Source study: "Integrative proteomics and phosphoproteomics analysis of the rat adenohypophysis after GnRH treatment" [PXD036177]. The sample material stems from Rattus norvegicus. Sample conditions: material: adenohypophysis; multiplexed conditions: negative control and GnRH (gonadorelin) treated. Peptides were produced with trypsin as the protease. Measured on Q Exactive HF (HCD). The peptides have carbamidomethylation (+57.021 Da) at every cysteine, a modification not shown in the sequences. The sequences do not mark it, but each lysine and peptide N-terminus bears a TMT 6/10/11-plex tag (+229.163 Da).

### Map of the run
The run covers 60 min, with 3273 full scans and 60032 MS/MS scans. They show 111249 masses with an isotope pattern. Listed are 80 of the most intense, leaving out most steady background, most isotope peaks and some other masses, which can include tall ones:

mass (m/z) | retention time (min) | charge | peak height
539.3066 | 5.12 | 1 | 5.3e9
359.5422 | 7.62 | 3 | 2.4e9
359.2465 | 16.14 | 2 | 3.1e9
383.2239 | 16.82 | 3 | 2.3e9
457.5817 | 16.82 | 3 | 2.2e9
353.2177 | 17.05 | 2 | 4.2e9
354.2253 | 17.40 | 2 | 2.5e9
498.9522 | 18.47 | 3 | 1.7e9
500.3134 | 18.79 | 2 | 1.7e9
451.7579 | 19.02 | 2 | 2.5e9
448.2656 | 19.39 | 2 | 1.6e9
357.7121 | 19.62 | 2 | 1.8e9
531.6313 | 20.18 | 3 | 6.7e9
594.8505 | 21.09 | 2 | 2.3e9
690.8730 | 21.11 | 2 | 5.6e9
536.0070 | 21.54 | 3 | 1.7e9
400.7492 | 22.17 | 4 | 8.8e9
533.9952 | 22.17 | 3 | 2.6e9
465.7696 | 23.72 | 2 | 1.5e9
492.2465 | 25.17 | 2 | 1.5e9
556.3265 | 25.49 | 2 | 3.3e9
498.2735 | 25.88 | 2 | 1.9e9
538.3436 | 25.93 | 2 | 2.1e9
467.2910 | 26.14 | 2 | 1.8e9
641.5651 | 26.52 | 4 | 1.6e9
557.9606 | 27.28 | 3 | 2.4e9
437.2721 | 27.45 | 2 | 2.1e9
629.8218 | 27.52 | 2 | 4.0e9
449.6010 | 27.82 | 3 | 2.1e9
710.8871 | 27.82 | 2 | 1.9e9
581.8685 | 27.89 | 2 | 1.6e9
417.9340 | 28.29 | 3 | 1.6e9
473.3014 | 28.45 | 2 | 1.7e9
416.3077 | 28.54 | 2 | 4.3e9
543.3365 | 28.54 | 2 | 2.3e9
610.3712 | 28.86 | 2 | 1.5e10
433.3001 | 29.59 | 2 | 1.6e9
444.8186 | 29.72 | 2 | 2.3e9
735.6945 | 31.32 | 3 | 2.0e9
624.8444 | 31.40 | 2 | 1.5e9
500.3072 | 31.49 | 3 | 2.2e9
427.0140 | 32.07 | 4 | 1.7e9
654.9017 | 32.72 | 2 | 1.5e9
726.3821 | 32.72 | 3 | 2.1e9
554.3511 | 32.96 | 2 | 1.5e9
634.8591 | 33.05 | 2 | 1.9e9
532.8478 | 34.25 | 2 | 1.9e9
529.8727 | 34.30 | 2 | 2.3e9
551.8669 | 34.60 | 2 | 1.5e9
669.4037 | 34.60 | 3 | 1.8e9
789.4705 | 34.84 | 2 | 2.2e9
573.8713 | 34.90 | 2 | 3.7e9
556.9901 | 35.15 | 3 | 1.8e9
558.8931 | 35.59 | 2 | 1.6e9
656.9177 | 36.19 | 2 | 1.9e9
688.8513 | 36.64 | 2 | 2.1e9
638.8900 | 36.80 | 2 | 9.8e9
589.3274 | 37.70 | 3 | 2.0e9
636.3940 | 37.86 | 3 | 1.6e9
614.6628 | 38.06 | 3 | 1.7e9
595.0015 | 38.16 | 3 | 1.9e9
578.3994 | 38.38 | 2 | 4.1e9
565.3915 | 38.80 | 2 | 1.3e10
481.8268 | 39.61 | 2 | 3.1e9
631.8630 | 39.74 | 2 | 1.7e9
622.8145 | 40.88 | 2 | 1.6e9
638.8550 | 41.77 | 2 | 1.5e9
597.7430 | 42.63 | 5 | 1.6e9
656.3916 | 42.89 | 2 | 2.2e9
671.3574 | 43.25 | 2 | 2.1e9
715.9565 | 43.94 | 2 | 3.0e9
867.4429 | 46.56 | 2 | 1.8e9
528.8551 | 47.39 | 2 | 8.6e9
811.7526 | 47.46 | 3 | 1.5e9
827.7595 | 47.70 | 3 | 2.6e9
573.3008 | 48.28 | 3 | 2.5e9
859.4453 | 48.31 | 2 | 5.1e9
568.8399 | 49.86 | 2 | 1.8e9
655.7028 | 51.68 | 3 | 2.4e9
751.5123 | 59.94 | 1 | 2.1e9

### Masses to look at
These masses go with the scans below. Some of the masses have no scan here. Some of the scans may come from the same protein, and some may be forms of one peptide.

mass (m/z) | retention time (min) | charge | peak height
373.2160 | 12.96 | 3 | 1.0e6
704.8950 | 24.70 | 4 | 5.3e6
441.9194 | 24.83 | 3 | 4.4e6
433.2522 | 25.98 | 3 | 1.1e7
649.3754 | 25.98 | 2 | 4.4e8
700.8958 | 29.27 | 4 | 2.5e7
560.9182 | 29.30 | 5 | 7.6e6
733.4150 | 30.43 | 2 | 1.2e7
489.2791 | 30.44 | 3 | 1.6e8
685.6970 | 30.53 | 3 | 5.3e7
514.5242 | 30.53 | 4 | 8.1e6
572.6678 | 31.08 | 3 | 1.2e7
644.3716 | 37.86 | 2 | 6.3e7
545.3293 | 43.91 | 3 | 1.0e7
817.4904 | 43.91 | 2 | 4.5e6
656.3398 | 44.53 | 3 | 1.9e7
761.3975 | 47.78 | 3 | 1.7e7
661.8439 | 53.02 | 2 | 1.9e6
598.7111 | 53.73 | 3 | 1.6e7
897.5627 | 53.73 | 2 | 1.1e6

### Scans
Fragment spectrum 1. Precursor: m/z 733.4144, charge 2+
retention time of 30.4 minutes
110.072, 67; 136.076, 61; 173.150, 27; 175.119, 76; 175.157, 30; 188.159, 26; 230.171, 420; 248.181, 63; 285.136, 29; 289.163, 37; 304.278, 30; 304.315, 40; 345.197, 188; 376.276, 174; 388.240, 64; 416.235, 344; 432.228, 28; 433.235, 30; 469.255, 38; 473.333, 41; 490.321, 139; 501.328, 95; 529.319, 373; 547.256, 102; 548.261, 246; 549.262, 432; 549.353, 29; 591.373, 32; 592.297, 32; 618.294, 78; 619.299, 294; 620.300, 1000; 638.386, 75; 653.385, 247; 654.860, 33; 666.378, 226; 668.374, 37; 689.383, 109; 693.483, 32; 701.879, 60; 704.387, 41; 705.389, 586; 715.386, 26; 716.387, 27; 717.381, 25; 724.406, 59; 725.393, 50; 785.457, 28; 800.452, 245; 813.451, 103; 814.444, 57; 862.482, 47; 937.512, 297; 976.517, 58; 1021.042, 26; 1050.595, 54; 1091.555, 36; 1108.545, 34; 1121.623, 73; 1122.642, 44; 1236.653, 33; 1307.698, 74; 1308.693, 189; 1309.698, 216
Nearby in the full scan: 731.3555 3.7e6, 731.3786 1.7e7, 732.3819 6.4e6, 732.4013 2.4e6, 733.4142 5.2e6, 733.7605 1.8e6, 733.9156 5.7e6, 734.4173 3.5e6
Ranked matches:
1) DAIHFYNK, probability 0.99
Source protein: Stress-induced-phosphoprotein 1 (Stip1, O35814)
Ion assignments: imm(H) 110.072, imm(Y) 136.076, cleaved tag 230.171, b1 345.197, y1 376.276, a2 388.240, b2 416.235, y5^2 469.255, y2 490.321, a3 501.328, b3 529.319, a4 638.386, y3 653.385, b4 666.378, prec-18^2 724.406, a5 785.457, y4 800.452, b5 813.451, y5 937.512, b6 976.517, y6 1050.595, y7 1121.623

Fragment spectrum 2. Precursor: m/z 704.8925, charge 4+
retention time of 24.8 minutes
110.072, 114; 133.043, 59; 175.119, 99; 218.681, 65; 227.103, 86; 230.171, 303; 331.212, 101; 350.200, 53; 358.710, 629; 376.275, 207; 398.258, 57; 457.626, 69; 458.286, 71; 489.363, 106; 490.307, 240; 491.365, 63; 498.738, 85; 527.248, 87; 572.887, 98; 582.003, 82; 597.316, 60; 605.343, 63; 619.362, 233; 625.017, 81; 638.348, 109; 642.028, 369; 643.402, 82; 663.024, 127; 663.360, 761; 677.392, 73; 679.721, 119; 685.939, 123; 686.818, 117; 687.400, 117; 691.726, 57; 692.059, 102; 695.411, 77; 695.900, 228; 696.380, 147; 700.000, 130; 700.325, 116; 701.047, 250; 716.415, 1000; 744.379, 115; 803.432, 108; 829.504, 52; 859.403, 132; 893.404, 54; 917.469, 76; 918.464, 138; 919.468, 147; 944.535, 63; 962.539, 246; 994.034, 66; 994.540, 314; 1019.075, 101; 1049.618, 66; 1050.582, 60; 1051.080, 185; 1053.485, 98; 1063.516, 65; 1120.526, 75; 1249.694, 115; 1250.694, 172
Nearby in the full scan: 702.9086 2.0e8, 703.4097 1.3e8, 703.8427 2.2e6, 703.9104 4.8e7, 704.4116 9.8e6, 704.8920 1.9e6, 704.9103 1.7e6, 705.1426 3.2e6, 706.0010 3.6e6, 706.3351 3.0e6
Ranked matches:
1) KEAKPEPM[Oxidation]EEDLPENK, probability 0.98
Source protein: Stress-induced-phosphoprotein 1 (Stip1, O35814)
Ion assignments: internal PE 227.103, cleaved tag 230.171, y4-17^2 350.200, y4^2 358.710, y1 376.275, b6^3 457.626, b4^2 572.887, b9^3 582.003, y3 619.362, b10^3 625.017, b11^3 663.360, b6^2 685.939, b12^3 701.047, y4 716.415, y5 829.504, y6 944.535, b11^2 994.540, b12^2 1051.080

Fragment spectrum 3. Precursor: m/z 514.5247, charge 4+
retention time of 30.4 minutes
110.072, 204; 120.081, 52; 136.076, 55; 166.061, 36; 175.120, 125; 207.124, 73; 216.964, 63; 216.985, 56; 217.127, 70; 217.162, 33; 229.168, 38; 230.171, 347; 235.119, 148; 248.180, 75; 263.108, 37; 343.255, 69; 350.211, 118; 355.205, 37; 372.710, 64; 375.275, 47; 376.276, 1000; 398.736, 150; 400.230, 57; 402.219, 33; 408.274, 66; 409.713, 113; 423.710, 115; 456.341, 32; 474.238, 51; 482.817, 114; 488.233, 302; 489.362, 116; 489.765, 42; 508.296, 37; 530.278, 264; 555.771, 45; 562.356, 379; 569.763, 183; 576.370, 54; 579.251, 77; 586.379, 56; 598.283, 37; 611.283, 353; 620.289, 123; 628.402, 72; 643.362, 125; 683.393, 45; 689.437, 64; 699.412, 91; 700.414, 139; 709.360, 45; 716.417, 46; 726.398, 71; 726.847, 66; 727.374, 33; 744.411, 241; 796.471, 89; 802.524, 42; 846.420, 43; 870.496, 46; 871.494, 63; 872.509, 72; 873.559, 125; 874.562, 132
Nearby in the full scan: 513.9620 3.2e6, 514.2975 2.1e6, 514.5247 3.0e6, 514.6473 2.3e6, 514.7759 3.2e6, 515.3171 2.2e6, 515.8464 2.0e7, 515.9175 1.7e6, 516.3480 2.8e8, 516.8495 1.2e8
Ranked matches:
1) VYCGHEYTVNNLK, probability 0.99
Source protein: a variant or close relative of Hydroxyacylglutathione hydrolase, mitochondrial (Hagh, O35952)
Ion assignments: imm(H) 110.072, imm(Y) 136.076, cleaved tag 230.171, y1 376.276, b5^2 423.710, b6^2 488.233, y2 489.362, b7^2 569.763, y3-17 586.379, b8-18^2 611.283, b8^2 620.289, y4-17 700.414, b4 709.360, b10^2 726.847, b5 846.420
Likely also present: GQDLTPHWK, 3+, precursor 513.96. Ions: b3 530.278, y2 562.356, b4 643.362, y3 699.412, b5 744.411, y4 796.471

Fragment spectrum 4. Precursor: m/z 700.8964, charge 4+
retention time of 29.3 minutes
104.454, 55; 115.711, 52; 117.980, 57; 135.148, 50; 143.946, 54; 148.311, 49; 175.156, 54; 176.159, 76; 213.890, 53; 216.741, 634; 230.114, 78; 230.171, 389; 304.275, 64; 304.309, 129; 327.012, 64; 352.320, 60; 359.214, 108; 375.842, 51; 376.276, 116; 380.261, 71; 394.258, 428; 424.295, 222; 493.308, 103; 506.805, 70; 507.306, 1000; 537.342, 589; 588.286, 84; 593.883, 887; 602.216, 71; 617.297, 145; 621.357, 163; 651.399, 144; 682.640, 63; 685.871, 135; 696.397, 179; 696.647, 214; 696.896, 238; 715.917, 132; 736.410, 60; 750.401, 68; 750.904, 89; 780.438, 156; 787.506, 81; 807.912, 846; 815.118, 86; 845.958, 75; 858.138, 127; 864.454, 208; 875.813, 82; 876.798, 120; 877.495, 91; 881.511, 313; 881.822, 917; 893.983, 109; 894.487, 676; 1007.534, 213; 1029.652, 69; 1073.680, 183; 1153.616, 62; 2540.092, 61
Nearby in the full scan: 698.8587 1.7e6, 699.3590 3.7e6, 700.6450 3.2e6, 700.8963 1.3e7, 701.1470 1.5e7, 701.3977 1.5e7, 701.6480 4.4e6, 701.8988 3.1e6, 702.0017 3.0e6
Ranked matches:
1) EAKPEPMEEDLPENKK, probability 0.99
Source protein: Stress-induced-phosphoprotein 1 (Stip1, O35814)
Ion assignments: cleaved tag 230.171, b1 359.214, y1 376.276, b3^2 394.258, y3^2 424.295, b5^2 507.306, y5^2 537.342, y6^2 593.883, internal PMEED 602.216, b7^2 621.357, y7^2 651.399, b8^2 685.871, prec-18^4 696.397, prec-17^4 696.647, prec-17^4 iso1 696.896, y8^2 715.917, b9^2 750.401, b9^2 iso1 750.904, y9^2 780.438, b3 787.506, b10^2 807.912, y10^2 845.958, b11^2 864.454, y11^2 894.487, y13^2 1007.534, y5 1073.680

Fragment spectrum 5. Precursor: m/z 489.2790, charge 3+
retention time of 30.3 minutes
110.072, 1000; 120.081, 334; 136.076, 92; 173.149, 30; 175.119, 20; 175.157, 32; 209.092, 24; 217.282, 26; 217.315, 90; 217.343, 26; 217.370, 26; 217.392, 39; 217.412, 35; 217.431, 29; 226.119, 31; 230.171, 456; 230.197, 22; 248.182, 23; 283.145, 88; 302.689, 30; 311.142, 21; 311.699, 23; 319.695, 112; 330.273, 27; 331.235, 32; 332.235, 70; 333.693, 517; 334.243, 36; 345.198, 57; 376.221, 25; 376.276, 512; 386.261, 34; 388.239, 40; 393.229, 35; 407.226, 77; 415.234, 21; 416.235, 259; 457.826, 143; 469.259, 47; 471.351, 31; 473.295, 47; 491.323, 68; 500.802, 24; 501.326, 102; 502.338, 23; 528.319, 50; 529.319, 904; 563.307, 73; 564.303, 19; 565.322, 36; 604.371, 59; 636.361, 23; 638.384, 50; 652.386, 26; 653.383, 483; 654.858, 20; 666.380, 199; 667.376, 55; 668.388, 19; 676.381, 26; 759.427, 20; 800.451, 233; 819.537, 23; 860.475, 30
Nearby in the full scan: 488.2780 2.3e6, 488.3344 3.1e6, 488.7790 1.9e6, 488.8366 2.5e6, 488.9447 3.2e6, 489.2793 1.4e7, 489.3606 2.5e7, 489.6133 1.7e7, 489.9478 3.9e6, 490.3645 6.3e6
Same neutral mass as scan 1, at another charge and at about the same time. Recurring here: that scan's b1, b2, b3, b4, y1, y3, y4 and y5^2.
Ranked matches:
1) DAIHFYNK, probability 0.99
Source protein: Stress-induced-phosphoprotein 1 (Stip1, O35814)
Ion assignments: imm(H) 110.072, imm(F) 120.081, imm(Y) 136.076, cleaved tag 230.171, internal FY-28 283.145, internal FY 311.142, b4^2 333.693, b1 345.198, y1 376.276, a2 388.239, b5^2 407.226, b2 416.235, y5^2 469.259, y2-17 473.295, a3 501.326, b3 529.319, y3-17 636.361, a4 638.384, y3 653.383, b4 666.380, y4 800.451

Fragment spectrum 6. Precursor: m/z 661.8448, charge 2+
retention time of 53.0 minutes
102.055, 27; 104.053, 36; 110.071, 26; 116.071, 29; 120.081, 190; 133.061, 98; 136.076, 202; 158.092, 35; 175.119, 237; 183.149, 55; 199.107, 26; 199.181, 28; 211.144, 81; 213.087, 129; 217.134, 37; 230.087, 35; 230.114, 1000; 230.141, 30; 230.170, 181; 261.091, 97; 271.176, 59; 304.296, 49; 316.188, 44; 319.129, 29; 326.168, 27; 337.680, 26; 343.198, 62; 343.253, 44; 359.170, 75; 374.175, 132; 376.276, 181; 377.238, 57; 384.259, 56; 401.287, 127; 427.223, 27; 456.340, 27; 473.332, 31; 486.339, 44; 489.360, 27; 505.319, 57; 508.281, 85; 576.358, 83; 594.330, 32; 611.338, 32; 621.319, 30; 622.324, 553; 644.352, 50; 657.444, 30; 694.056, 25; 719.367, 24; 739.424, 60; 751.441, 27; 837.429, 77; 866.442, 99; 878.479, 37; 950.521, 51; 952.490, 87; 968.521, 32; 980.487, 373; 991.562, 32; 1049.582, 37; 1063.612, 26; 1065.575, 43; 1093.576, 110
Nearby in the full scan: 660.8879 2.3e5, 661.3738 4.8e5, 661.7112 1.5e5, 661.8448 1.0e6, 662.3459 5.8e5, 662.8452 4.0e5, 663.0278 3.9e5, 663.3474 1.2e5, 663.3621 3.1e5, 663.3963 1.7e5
Ranked matches:
1) FMNPFNLPN, probability 0.99
Source protein: Stress-induced-phosphoprotein 1 (Stip1, O35814)
Ion assignments: imm(M) 104.053, imm(F) 120.081, y1 133.061, internal LP-28 183.149, internal LP 211.144, y2-17 213.087, y2 230.114, cleaved tag 230.170, y3-17 326.168, y3 343.198, internal NPF 359.170, b1 377.238, b2 508.281, a3 594.330, b3 622.324, b4 719.367, b5 866.442, a6 952.490, b6 980.487, a7 1065.575, b7 1093.576

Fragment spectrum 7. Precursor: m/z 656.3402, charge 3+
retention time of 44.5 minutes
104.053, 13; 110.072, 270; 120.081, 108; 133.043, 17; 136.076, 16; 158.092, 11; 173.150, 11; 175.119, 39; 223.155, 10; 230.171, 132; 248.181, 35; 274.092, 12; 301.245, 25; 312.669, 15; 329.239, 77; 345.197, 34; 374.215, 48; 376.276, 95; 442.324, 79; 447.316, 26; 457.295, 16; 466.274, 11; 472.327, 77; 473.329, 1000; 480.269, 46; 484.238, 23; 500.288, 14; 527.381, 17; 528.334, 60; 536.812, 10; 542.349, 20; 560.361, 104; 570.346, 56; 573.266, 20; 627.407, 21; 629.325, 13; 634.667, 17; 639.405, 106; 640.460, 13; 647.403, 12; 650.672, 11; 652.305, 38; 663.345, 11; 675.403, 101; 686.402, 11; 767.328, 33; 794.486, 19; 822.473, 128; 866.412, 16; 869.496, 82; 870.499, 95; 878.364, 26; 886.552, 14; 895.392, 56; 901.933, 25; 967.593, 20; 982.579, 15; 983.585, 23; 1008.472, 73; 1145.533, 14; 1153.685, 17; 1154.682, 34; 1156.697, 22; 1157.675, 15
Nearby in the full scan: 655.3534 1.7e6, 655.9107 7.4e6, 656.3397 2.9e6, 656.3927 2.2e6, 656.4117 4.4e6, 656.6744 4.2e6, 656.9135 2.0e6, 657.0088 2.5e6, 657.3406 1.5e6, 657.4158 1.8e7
Ranked matches:
1) AGVAFFHLQDYDQAR, probability 0.99
Source protein: Tetratricopeptide repeat protein 9C (Ttc9c, Q6P5P3)
Ion assignments: imm(H) 110.072, imm(F) 120.081, imm(Y) 136.076, y1-17 158.092, y1 175.119, cleaved tag 230.171, y3 374.215, b3 457.295, b7^2 480.269, b4 528.334, b8^2 536.812, y9^2 573.266, y5 652.305, b5 675.403, y6 767.328, b6 822.473, y7-17 878.364, y7 895.392, y8 1008.472, y9 1145.533

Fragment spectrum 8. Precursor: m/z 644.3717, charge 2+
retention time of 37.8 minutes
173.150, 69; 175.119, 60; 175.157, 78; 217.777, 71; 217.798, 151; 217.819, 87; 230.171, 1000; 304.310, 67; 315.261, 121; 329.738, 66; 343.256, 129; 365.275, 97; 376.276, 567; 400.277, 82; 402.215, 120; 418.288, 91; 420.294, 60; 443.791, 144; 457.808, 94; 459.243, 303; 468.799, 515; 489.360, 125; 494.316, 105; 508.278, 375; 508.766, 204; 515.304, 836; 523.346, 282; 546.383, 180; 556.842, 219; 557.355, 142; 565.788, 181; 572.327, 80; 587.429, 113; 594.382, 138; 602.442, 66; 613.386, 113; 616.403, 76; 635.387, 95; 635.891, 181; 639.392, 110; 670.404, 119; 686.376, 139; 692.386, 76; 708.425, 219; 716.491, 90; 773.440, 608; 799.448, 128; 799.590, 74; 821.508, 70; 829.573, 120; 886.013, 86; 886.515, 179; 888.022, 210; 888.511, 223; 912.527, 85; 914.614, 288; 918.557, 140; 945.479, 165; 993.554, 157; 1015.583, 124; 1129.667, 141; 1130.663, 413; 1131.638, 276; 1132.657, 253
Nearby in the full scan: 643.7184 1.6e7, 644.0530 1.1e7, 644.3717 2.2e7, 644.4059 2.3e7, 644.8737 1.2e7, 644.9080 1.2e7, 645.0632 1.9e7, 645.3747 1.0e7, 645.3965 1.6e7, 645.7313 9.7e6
Ranked matches:
1) IGN[Deamidated]SYFK, probability 0.98
Source protein: Stress-induced-phosphoprotein 1 (Stip1, O35814)
Ion assignments: cleaved tag 230.171, a1 315.261, b1 343.256, y1 376.276, b2 400.277, b3 515.304, y2 523.346, y4 773.440, y6 945.479

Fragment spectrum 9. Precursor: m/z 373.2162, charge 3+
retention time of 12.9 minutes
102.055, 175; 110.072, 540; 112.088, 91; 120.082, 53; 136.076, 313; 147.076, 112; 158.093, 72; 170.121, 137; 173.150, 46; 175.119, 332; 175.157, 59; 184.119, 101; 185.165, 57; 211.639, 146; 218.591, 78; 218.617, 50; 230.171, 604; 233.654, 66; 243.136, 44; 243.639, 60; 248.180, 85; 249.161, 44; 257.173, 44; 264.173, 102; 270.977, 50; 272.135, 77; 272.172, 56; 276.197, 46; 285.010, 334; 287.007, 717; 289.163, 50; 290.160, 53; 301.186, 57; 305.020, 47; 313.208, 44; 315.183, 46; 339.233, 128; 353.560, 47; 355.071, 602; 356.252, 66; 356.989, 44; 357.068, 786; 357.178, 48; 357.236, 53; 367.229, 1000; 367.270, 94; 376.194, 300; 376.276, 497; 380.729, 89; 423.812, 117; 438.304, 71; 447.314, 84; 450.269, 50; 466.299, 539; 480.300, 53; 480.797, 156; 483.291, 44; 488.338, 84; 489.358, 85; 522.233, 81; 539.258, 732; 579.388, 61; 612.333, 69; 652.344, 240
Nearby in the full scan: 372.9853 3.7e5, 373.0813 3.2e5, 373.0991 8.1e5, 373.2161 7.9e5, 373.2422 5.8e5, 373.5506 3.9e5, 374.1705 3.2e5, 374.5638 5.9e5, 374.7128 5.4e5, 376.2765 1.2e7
Ranked matches:
1) HVLYSNR, probability 0.99
Source protein: Stress-induced-phosphoprotein 1 (Stip1, O35814)
Ion assignments: imm(H) 110.072, imm(R-17) 112.088, imm(Y) 136.076, y1-17 158.093, y1 175.119, b1^2 184.119, cleaved tag 230.171, b2^2 233.654, y2-17 272.135, y2 289.163, a1 339.233, b1 367.229, y3 376.194, a2 438.304, b2 466.299, y4-17 522.233, y4 539.258, b3 579.388, y5 652.344

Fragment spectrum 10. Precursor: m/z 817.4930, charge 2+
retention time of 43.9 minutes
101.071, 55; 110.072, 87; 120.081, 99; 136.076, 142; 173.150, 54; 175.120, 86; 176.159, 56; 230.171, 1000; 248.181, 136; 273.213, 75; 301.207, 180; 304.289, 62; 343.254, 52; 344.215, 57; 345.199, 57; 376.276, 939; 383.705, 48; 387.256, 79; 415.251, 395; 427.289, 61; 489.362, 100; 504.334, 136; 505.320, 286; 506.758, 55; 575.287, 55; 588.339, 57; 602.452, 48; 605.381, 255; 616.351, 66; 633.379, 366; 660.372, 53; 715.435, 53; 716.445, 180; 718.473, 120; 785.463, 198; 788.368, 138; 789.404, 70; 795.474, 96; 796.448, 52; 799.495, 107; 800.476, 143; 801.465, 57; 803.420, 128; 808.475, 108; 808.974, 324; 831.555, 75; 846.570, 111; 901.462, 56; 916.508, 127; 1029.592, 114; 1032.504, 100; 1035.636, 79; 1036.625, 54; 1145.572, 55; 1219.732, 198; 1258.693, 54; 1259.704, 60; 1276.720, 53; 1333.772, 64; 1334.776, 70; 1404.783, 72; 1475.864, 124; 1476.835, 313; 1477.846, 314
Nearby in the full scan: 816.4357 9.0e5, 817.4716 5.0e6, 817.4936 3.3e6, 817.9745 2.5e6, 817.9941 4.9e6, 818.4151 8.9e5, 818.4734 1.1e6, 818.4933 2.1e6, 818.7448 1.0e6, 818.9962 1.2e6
Ranked matches:
1) ANPSGFLLTQK, probability 0.99
Source protein: Inositol polyphosphate 5-phosphatase K (Inpp5k, Q5XIU8)
Ion assignments: imm(Q) 101.071, imm(F) 120.081, cleaved tag 230.171, a1 273.213, b1 301.207, y1 376.276, a2 387.256, b2 415.251, y2 504.334, y3 605.381, y4 718.473, b6 803.420, prec-18^2 808.475, prec-17^2 808.974, y5 831.555, b7 916.508, b8 1029.592, y7 1035.636, y9 1219.732, b10 1258.693, b10 iso1 1259.704, y10 1333.772, y10 iso1 1334.776

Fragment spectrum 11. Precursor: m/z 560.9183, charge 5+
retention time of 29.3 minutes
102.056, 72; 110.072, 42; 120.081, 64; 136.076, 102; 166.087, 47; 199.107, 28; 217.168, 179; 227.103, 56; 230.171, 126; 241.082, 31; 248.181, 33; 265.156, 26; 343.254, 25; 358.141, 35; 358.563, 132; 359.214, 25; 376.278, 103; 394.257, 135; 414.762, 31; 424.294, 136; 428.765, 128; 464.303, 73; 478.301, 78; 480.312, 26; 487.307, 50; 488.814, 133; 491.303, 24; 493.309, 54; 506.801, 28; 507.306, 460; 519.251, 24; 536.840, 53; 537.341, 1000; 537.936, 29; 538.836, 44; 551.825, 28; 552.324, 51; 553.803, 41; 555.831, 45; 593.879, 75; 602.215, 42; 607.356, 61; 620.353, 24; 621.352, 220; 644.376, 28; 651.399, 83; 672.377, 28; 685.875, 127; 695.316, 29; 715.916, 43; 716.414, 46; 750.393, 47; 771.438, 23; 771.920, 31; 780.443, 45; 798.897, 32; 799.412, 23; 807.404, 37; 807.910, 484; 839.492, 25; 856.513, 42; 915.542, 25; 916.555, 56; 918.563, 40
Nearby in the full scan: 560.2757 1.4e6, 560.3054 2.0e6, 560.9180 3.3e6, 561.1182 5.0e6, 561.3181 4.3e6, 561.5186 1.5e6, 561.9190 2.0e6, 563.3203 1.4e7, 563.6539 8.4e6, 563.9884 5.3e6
The same neutral mass as scan 4, at another charge and at about the same time. Shared peaks include that scan's b10^2, y1, y3^2, y5^2, y6^2, y7^2, y8^2 and y9^2.
Ranked matches:
1) EAKPEPMEEDLPENKK, probability 0.99
Source protein: Stress-induced-phosphoprotein 1 (Stip1, O35814)
Ion assignments: imm(E) 102.056, internal PE-28 199.107, internal PE 227.103, cleaved tag 230.171, internal EPM 358.141, y5^3 358.563, b1 359.214, y1 376.278, b3^2 394.257, y3^2 424.294, y4^2 488.814, b5^2 507.306, y5^2 537.341, b6^2 555.831, y6^2 593.879, internal PMEED 602.215, b7^2 621.352, y7^2 651.399, b8^2 685.875, y8^2 715.916, y8^2 iso1 716.414, b9^2 750.393, y9-18^2 771.438, y9-17^2 771.920, y9^2 780.443, b10-18^2 798.897, b10^2 807.910

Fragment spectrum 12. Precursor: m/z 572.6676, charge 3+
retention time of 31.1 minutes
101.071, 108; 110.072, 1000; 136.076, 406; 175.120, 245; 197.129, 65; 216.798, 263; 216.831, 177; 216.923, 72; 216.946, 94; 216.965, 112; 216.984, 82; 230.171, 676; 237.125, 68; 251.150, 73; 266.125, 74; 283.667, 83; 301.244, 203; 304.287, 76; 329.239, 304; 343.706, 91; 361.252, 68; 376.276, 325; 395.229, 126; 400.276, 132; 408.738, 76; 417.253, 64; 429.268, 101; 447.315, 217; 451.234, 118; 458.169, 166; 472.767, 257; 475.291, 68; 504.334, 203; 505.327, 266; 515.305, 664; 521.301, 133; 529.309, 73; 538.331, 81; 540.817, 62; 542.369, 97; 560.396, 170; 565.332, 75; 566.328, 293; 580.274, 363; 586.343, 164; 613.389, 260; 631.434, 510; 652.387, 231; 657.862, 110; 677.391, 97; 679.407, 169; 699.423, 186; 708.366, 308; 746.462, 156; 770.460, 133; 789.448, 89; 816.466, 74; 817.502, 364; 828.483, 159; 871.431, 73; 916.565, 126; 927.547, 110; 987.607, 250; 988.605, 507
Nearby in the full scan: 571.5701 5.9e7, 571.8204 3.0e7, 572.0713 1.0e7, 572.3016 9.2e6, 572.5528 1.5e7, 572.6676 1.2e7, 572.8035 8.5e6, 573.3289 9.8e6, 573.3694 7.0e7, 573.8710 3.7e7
Ranked matches:
1) ITNQAAVHFEK, probability 0.65
Source protein: Stress-induced-phosphoprotein 1 (Stip1, O35814), if the peptide is right
Ion assignments: imm(Q) 101.071, imm(H) 110.072, cleaved tag 230.171, y1 376.276, y4^2 395.229, y2 505.327, y3 652.387, y4 789.448, b6 828.483, b7 927.547

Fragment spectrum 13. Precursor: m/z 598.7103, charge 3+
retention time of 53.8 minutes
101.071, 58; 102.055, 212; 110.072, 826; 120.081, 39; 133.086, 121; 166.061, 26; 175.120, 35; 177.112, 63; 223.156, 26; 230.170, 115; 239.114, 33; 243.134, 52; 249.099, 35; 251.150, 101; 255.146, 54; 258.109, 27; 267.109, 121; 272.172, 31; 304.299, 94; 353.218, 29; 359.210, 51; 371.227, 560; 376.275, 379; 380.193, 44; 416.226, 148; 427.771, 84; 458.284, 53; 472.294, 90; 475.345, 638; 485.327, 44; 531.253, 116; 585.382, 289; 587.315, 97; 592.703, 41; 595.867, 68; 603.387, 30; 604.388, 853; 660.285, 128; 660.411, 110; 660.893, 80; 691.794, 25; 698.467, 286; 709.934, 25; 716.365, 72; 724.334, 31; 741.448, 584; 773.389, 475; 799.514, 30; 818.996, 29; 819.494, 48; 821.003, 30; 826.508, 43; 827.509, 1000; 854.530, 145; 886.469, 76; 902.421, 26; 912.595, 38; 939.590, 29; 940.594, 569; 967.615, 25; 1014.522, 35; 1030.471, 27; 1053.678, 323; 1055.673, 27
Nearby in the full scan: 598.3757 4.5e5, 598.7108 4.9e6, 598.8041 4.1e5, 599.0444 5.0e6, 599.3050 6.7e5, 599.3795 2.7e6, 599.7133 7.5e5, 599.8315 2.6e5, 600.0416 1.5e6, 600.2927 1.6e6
Ranked matches:
1) ELLLEILHEVK, probability 0.99
Source protein: ERO1-like protein alpha (Ero1a, Q8R4A1)
Ion assignments: imm(E) 102.055, imm(H) 110.072, internal LH-28 223.156, cleaved tag 230.170, internal HE-28 239.114, internal LE 243.134, internal HE-18 249.099, internal LH 251.150, internal HE 267.109, b1 359.210, y4^2 371.227, y1 376.275, internal LHE 380.193, y5^2 427.771, b2 472.294, y2 475.345, b3 585.382, prec-18^3 592.703, b8^2 595.867, y3 604.388, b4 698.467, b10^2 709.934, y4 741.448, a5 799.514, b5 827.509, y5 854.530, a6 912.595, b6 940.594, y6 967.615, b7 1053.678

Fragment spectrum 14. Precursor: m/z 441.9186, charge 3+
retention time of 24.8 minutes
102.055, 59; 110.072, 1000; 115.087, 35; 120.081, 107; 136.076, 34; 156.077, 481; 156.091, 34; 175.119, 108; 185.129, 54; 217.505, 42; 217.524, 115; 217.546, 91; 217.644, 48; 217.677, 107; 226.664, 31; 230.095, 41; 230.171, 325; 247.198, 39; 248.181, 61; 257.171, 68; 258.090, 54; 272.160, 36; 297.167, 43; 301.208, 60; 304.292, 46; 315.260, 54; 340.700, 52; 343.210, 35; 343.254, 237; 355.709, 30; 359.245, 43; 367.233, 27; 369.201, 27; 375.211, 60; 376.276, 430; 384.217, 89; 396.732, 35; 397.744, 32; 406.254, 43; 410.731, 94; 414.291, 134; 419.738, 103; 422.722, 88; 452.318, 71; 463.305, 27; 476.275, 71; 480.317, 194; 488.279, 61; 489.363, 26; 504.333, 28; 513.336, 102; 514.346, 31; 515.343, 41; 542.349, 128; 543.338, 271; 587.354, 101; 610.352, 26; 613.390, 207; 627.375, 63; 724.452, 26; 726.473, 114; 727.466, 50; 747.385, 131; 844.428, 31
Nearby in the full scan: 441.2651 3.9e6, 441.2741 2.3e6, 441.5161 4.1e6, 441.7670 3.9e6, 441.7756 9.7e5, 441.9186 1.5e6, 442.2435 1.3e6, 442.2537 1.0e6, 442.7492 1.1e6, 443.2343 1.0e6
Ranked matches:
1) LHPCVEAIR, probability 0.99
Source protein: E3 ubiquitin-protein ligase TTC3 (Ttc3, D3ZSP7)
Ion assignments: imm(E) 102.055, imm(H) 110.072, y1 175.119, cleaved tag 230.171, a1 315.260, b1 343.254, y3 359.245, b4^2 369.201, y7^2 422.722, a2 452.318, b2 480.317, y4 488.279, y5 587.354, y6 747.385, y7 844.428

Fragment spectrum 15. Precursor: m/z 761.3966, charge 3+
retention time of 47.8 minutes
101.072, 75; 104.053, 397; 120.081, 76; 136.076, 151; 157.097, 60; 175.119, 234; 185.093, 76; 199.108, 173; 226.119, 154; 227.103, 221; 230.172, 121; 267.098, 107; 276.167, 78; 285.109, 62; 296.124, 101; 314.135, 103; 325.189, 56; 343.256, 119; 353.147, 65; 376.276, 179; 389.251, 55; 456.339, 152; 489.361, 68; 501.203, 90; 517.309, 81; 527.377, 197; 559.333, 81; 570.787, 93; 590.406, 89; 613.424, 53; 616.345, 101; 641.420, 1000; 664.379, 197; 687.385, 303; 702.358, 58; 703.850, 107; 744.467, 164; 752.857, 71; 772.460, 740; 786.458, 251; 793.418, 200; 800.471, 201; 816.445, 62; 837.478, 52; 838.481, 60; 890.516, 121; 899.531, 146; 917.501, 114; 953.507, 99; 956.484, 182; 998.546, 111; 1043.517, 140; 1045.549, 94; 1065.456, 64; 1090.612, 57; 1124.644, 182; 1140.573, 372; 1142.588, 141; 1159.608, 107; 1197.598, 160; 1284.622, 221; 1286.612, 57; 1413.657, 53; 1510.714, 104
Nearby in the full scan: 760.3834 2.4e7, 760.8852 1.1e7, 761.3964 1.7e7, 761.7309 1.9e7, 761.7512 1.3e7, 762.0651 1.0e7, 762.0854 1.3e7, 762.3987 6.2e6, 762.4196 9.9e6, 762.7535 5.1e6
Ranked matches:
1) LIANMPESGPSYEFQLTR, probability 0.99
Source protein: ERO1-like protein alpha (Ero1a, Q8R4A1)
Ion assignments: imm(Q) 101.072, imm(M) 104.053, imm(F) 120.081, imm(Y) 136.076, internal PS-28 157.097, y1 175.119, internal PS 185.093, internal PE-28 199.108, internal PE 227.103, cleaved tag 230.172, y2 276.167, internal PES-18 296.124, internal PES 314.135, b1 343.256, y3 389.251, b2 456.339, y4 517.309, b3 527.377, y9^2 570.787, a4 613.424, b4 641.420, y5 664.379, a5 744.467, b5 772.460, y6 793.418, y7 956.484, b7 998.546, y8 1043.517, y9 1140.573, y10 1197.598, y11 1284.622, y12 1413.657, y13 1510.714
Likely also present: LTDQVMQNPQVLAALQER, 3+, precursor 761.75. Ions: b3 559.333, y5 616.345, b4 687.385, b5 786.458, y8 899.531, b6 917.501, b7 1045.549, y10 1124.644

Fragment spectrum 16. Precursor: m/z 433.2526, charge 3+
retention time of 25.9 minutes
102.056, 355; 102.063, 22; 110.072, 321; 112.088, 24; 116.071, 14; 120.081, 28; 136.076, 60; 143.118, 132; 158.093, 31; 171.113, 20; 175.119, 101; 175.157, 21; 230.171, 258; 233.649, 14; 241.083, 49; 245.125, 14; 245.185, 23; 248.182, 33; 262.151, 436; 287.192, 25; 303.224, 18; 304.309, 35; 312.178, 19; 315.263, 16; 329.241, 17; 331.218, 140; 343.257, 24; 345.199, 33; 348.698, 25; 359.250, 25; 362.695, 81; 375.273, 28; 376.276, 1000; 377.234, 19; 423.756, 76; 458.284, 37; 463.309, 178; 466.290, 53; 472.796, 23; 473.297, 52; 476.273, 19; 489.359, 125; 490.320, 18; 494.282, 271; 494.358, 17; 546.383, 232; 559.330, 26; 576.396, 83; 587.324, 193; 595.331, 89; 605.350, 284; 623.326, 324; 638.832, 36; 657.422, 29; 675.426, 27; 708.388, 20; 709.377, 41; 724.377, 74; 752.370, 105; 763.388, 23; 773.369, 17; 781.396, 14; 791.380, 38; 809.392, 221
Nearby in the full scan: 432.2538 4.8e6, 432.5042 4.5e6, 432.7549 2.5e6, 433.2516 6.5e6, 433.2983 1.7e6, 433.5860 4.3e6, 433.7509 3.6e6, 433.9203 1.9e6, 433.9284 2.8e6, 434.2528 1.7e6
Ranked matches:
1) TYEEGLK, probability 0.99
Source protein: Stress-induced-phosphoprotein 1 (Stip1, O35814)
Ion assignments: imm(E) 102.056, imm(Y) 136.076, internal GL-28 143.118, internal GL 171.113, cleaved tag 230.171, y2^2 245.185, a1 303.224, b1 331.218, y1-17 359.250, y1 376.276, a2 466.290, b2-18 476.273, y2 489.359, b2 494.282, y3 546.383, a3 595.331, b3 623.326, y4-18 657.422, y4 675.426, a4 724.377, b4 752.370, a5 781.396, b5-18 791.380, b5 809.392

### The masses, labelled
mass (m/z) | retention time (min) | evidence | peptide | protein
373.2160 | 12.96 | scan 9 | HVLYSNR | Stip1
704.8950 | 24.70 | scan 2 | KEAKPEPM[Oxidation]EEDLPENK | Stip1
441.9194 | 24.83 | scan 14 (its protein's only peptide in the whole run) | LHPCVEAIR | Ttc3 (rests on one peptide)
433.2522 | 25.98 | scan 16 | TYEEGLK | Stip1
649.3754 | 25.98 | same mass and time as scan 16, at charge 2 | TYEEGLK | Stip1
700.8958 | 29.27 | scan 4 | EAKPEPMEEDLPENKK | Stip1
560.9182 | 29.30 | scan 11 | EAKPEPMEEDLPENKK | Stip1
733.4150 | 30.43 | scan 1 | DAIHFYNK | Stip1
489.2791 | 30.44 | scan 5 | DAIHFYNK | Stip1
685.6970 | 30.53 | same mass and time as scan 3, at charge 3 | VYCGHEYTVNNLK | a variant or close relative of Hagh
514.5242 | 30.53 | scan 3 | VYCGHEYTVNNLK | a variant or close relative of Hagh
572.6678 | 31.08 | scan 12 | ITNQAAVHFEK (uncertain) | Stip1, if the peptide is right
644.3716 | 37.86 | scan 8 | IGN[Deamidated]SYFK | Stip1
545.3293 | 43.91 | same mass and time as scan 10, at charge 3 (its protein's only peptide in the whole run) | ANPSGFLLTQK | Inpp5k (rests on one peptide)
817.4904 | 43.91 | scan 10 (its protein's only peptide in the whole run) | ANPSGFLLTQK | Inpp5k (rests on one peptide)
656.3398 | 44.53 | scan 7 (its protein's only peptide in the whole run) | AGVAFFHLQDYDQAR | Ttc9c (rests on one peptide)
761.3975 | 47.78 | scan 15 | LIANMPESGPSYEFQLTR | Ero1a
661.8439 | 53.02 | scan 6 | FMNPFNLPN | Stip1
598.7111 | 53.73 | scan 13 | ELLLEILHEVK | Ero1a
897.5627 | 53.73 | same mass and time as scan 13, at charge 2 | ELLLEILHEVK | Ero1a

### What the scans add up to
- Scans 1, 2, 4, 5, 6, 8, 9, 11 and 16: 7 peptides of Stress-induced-phosphoprotein 1 (Stip1, O35814). These scans cover residues 38-44, 94-100, 124-132, 207-223, 306-312 and 318-325 of its 543 residues. Scan 12 may belong here too.
- Scans 13 and 15: 2 peptides of ERO1-like protein alpha (Ero1a, Q8R4A1). These scans cover residues 338-348 and 416-433 of its 464 residues.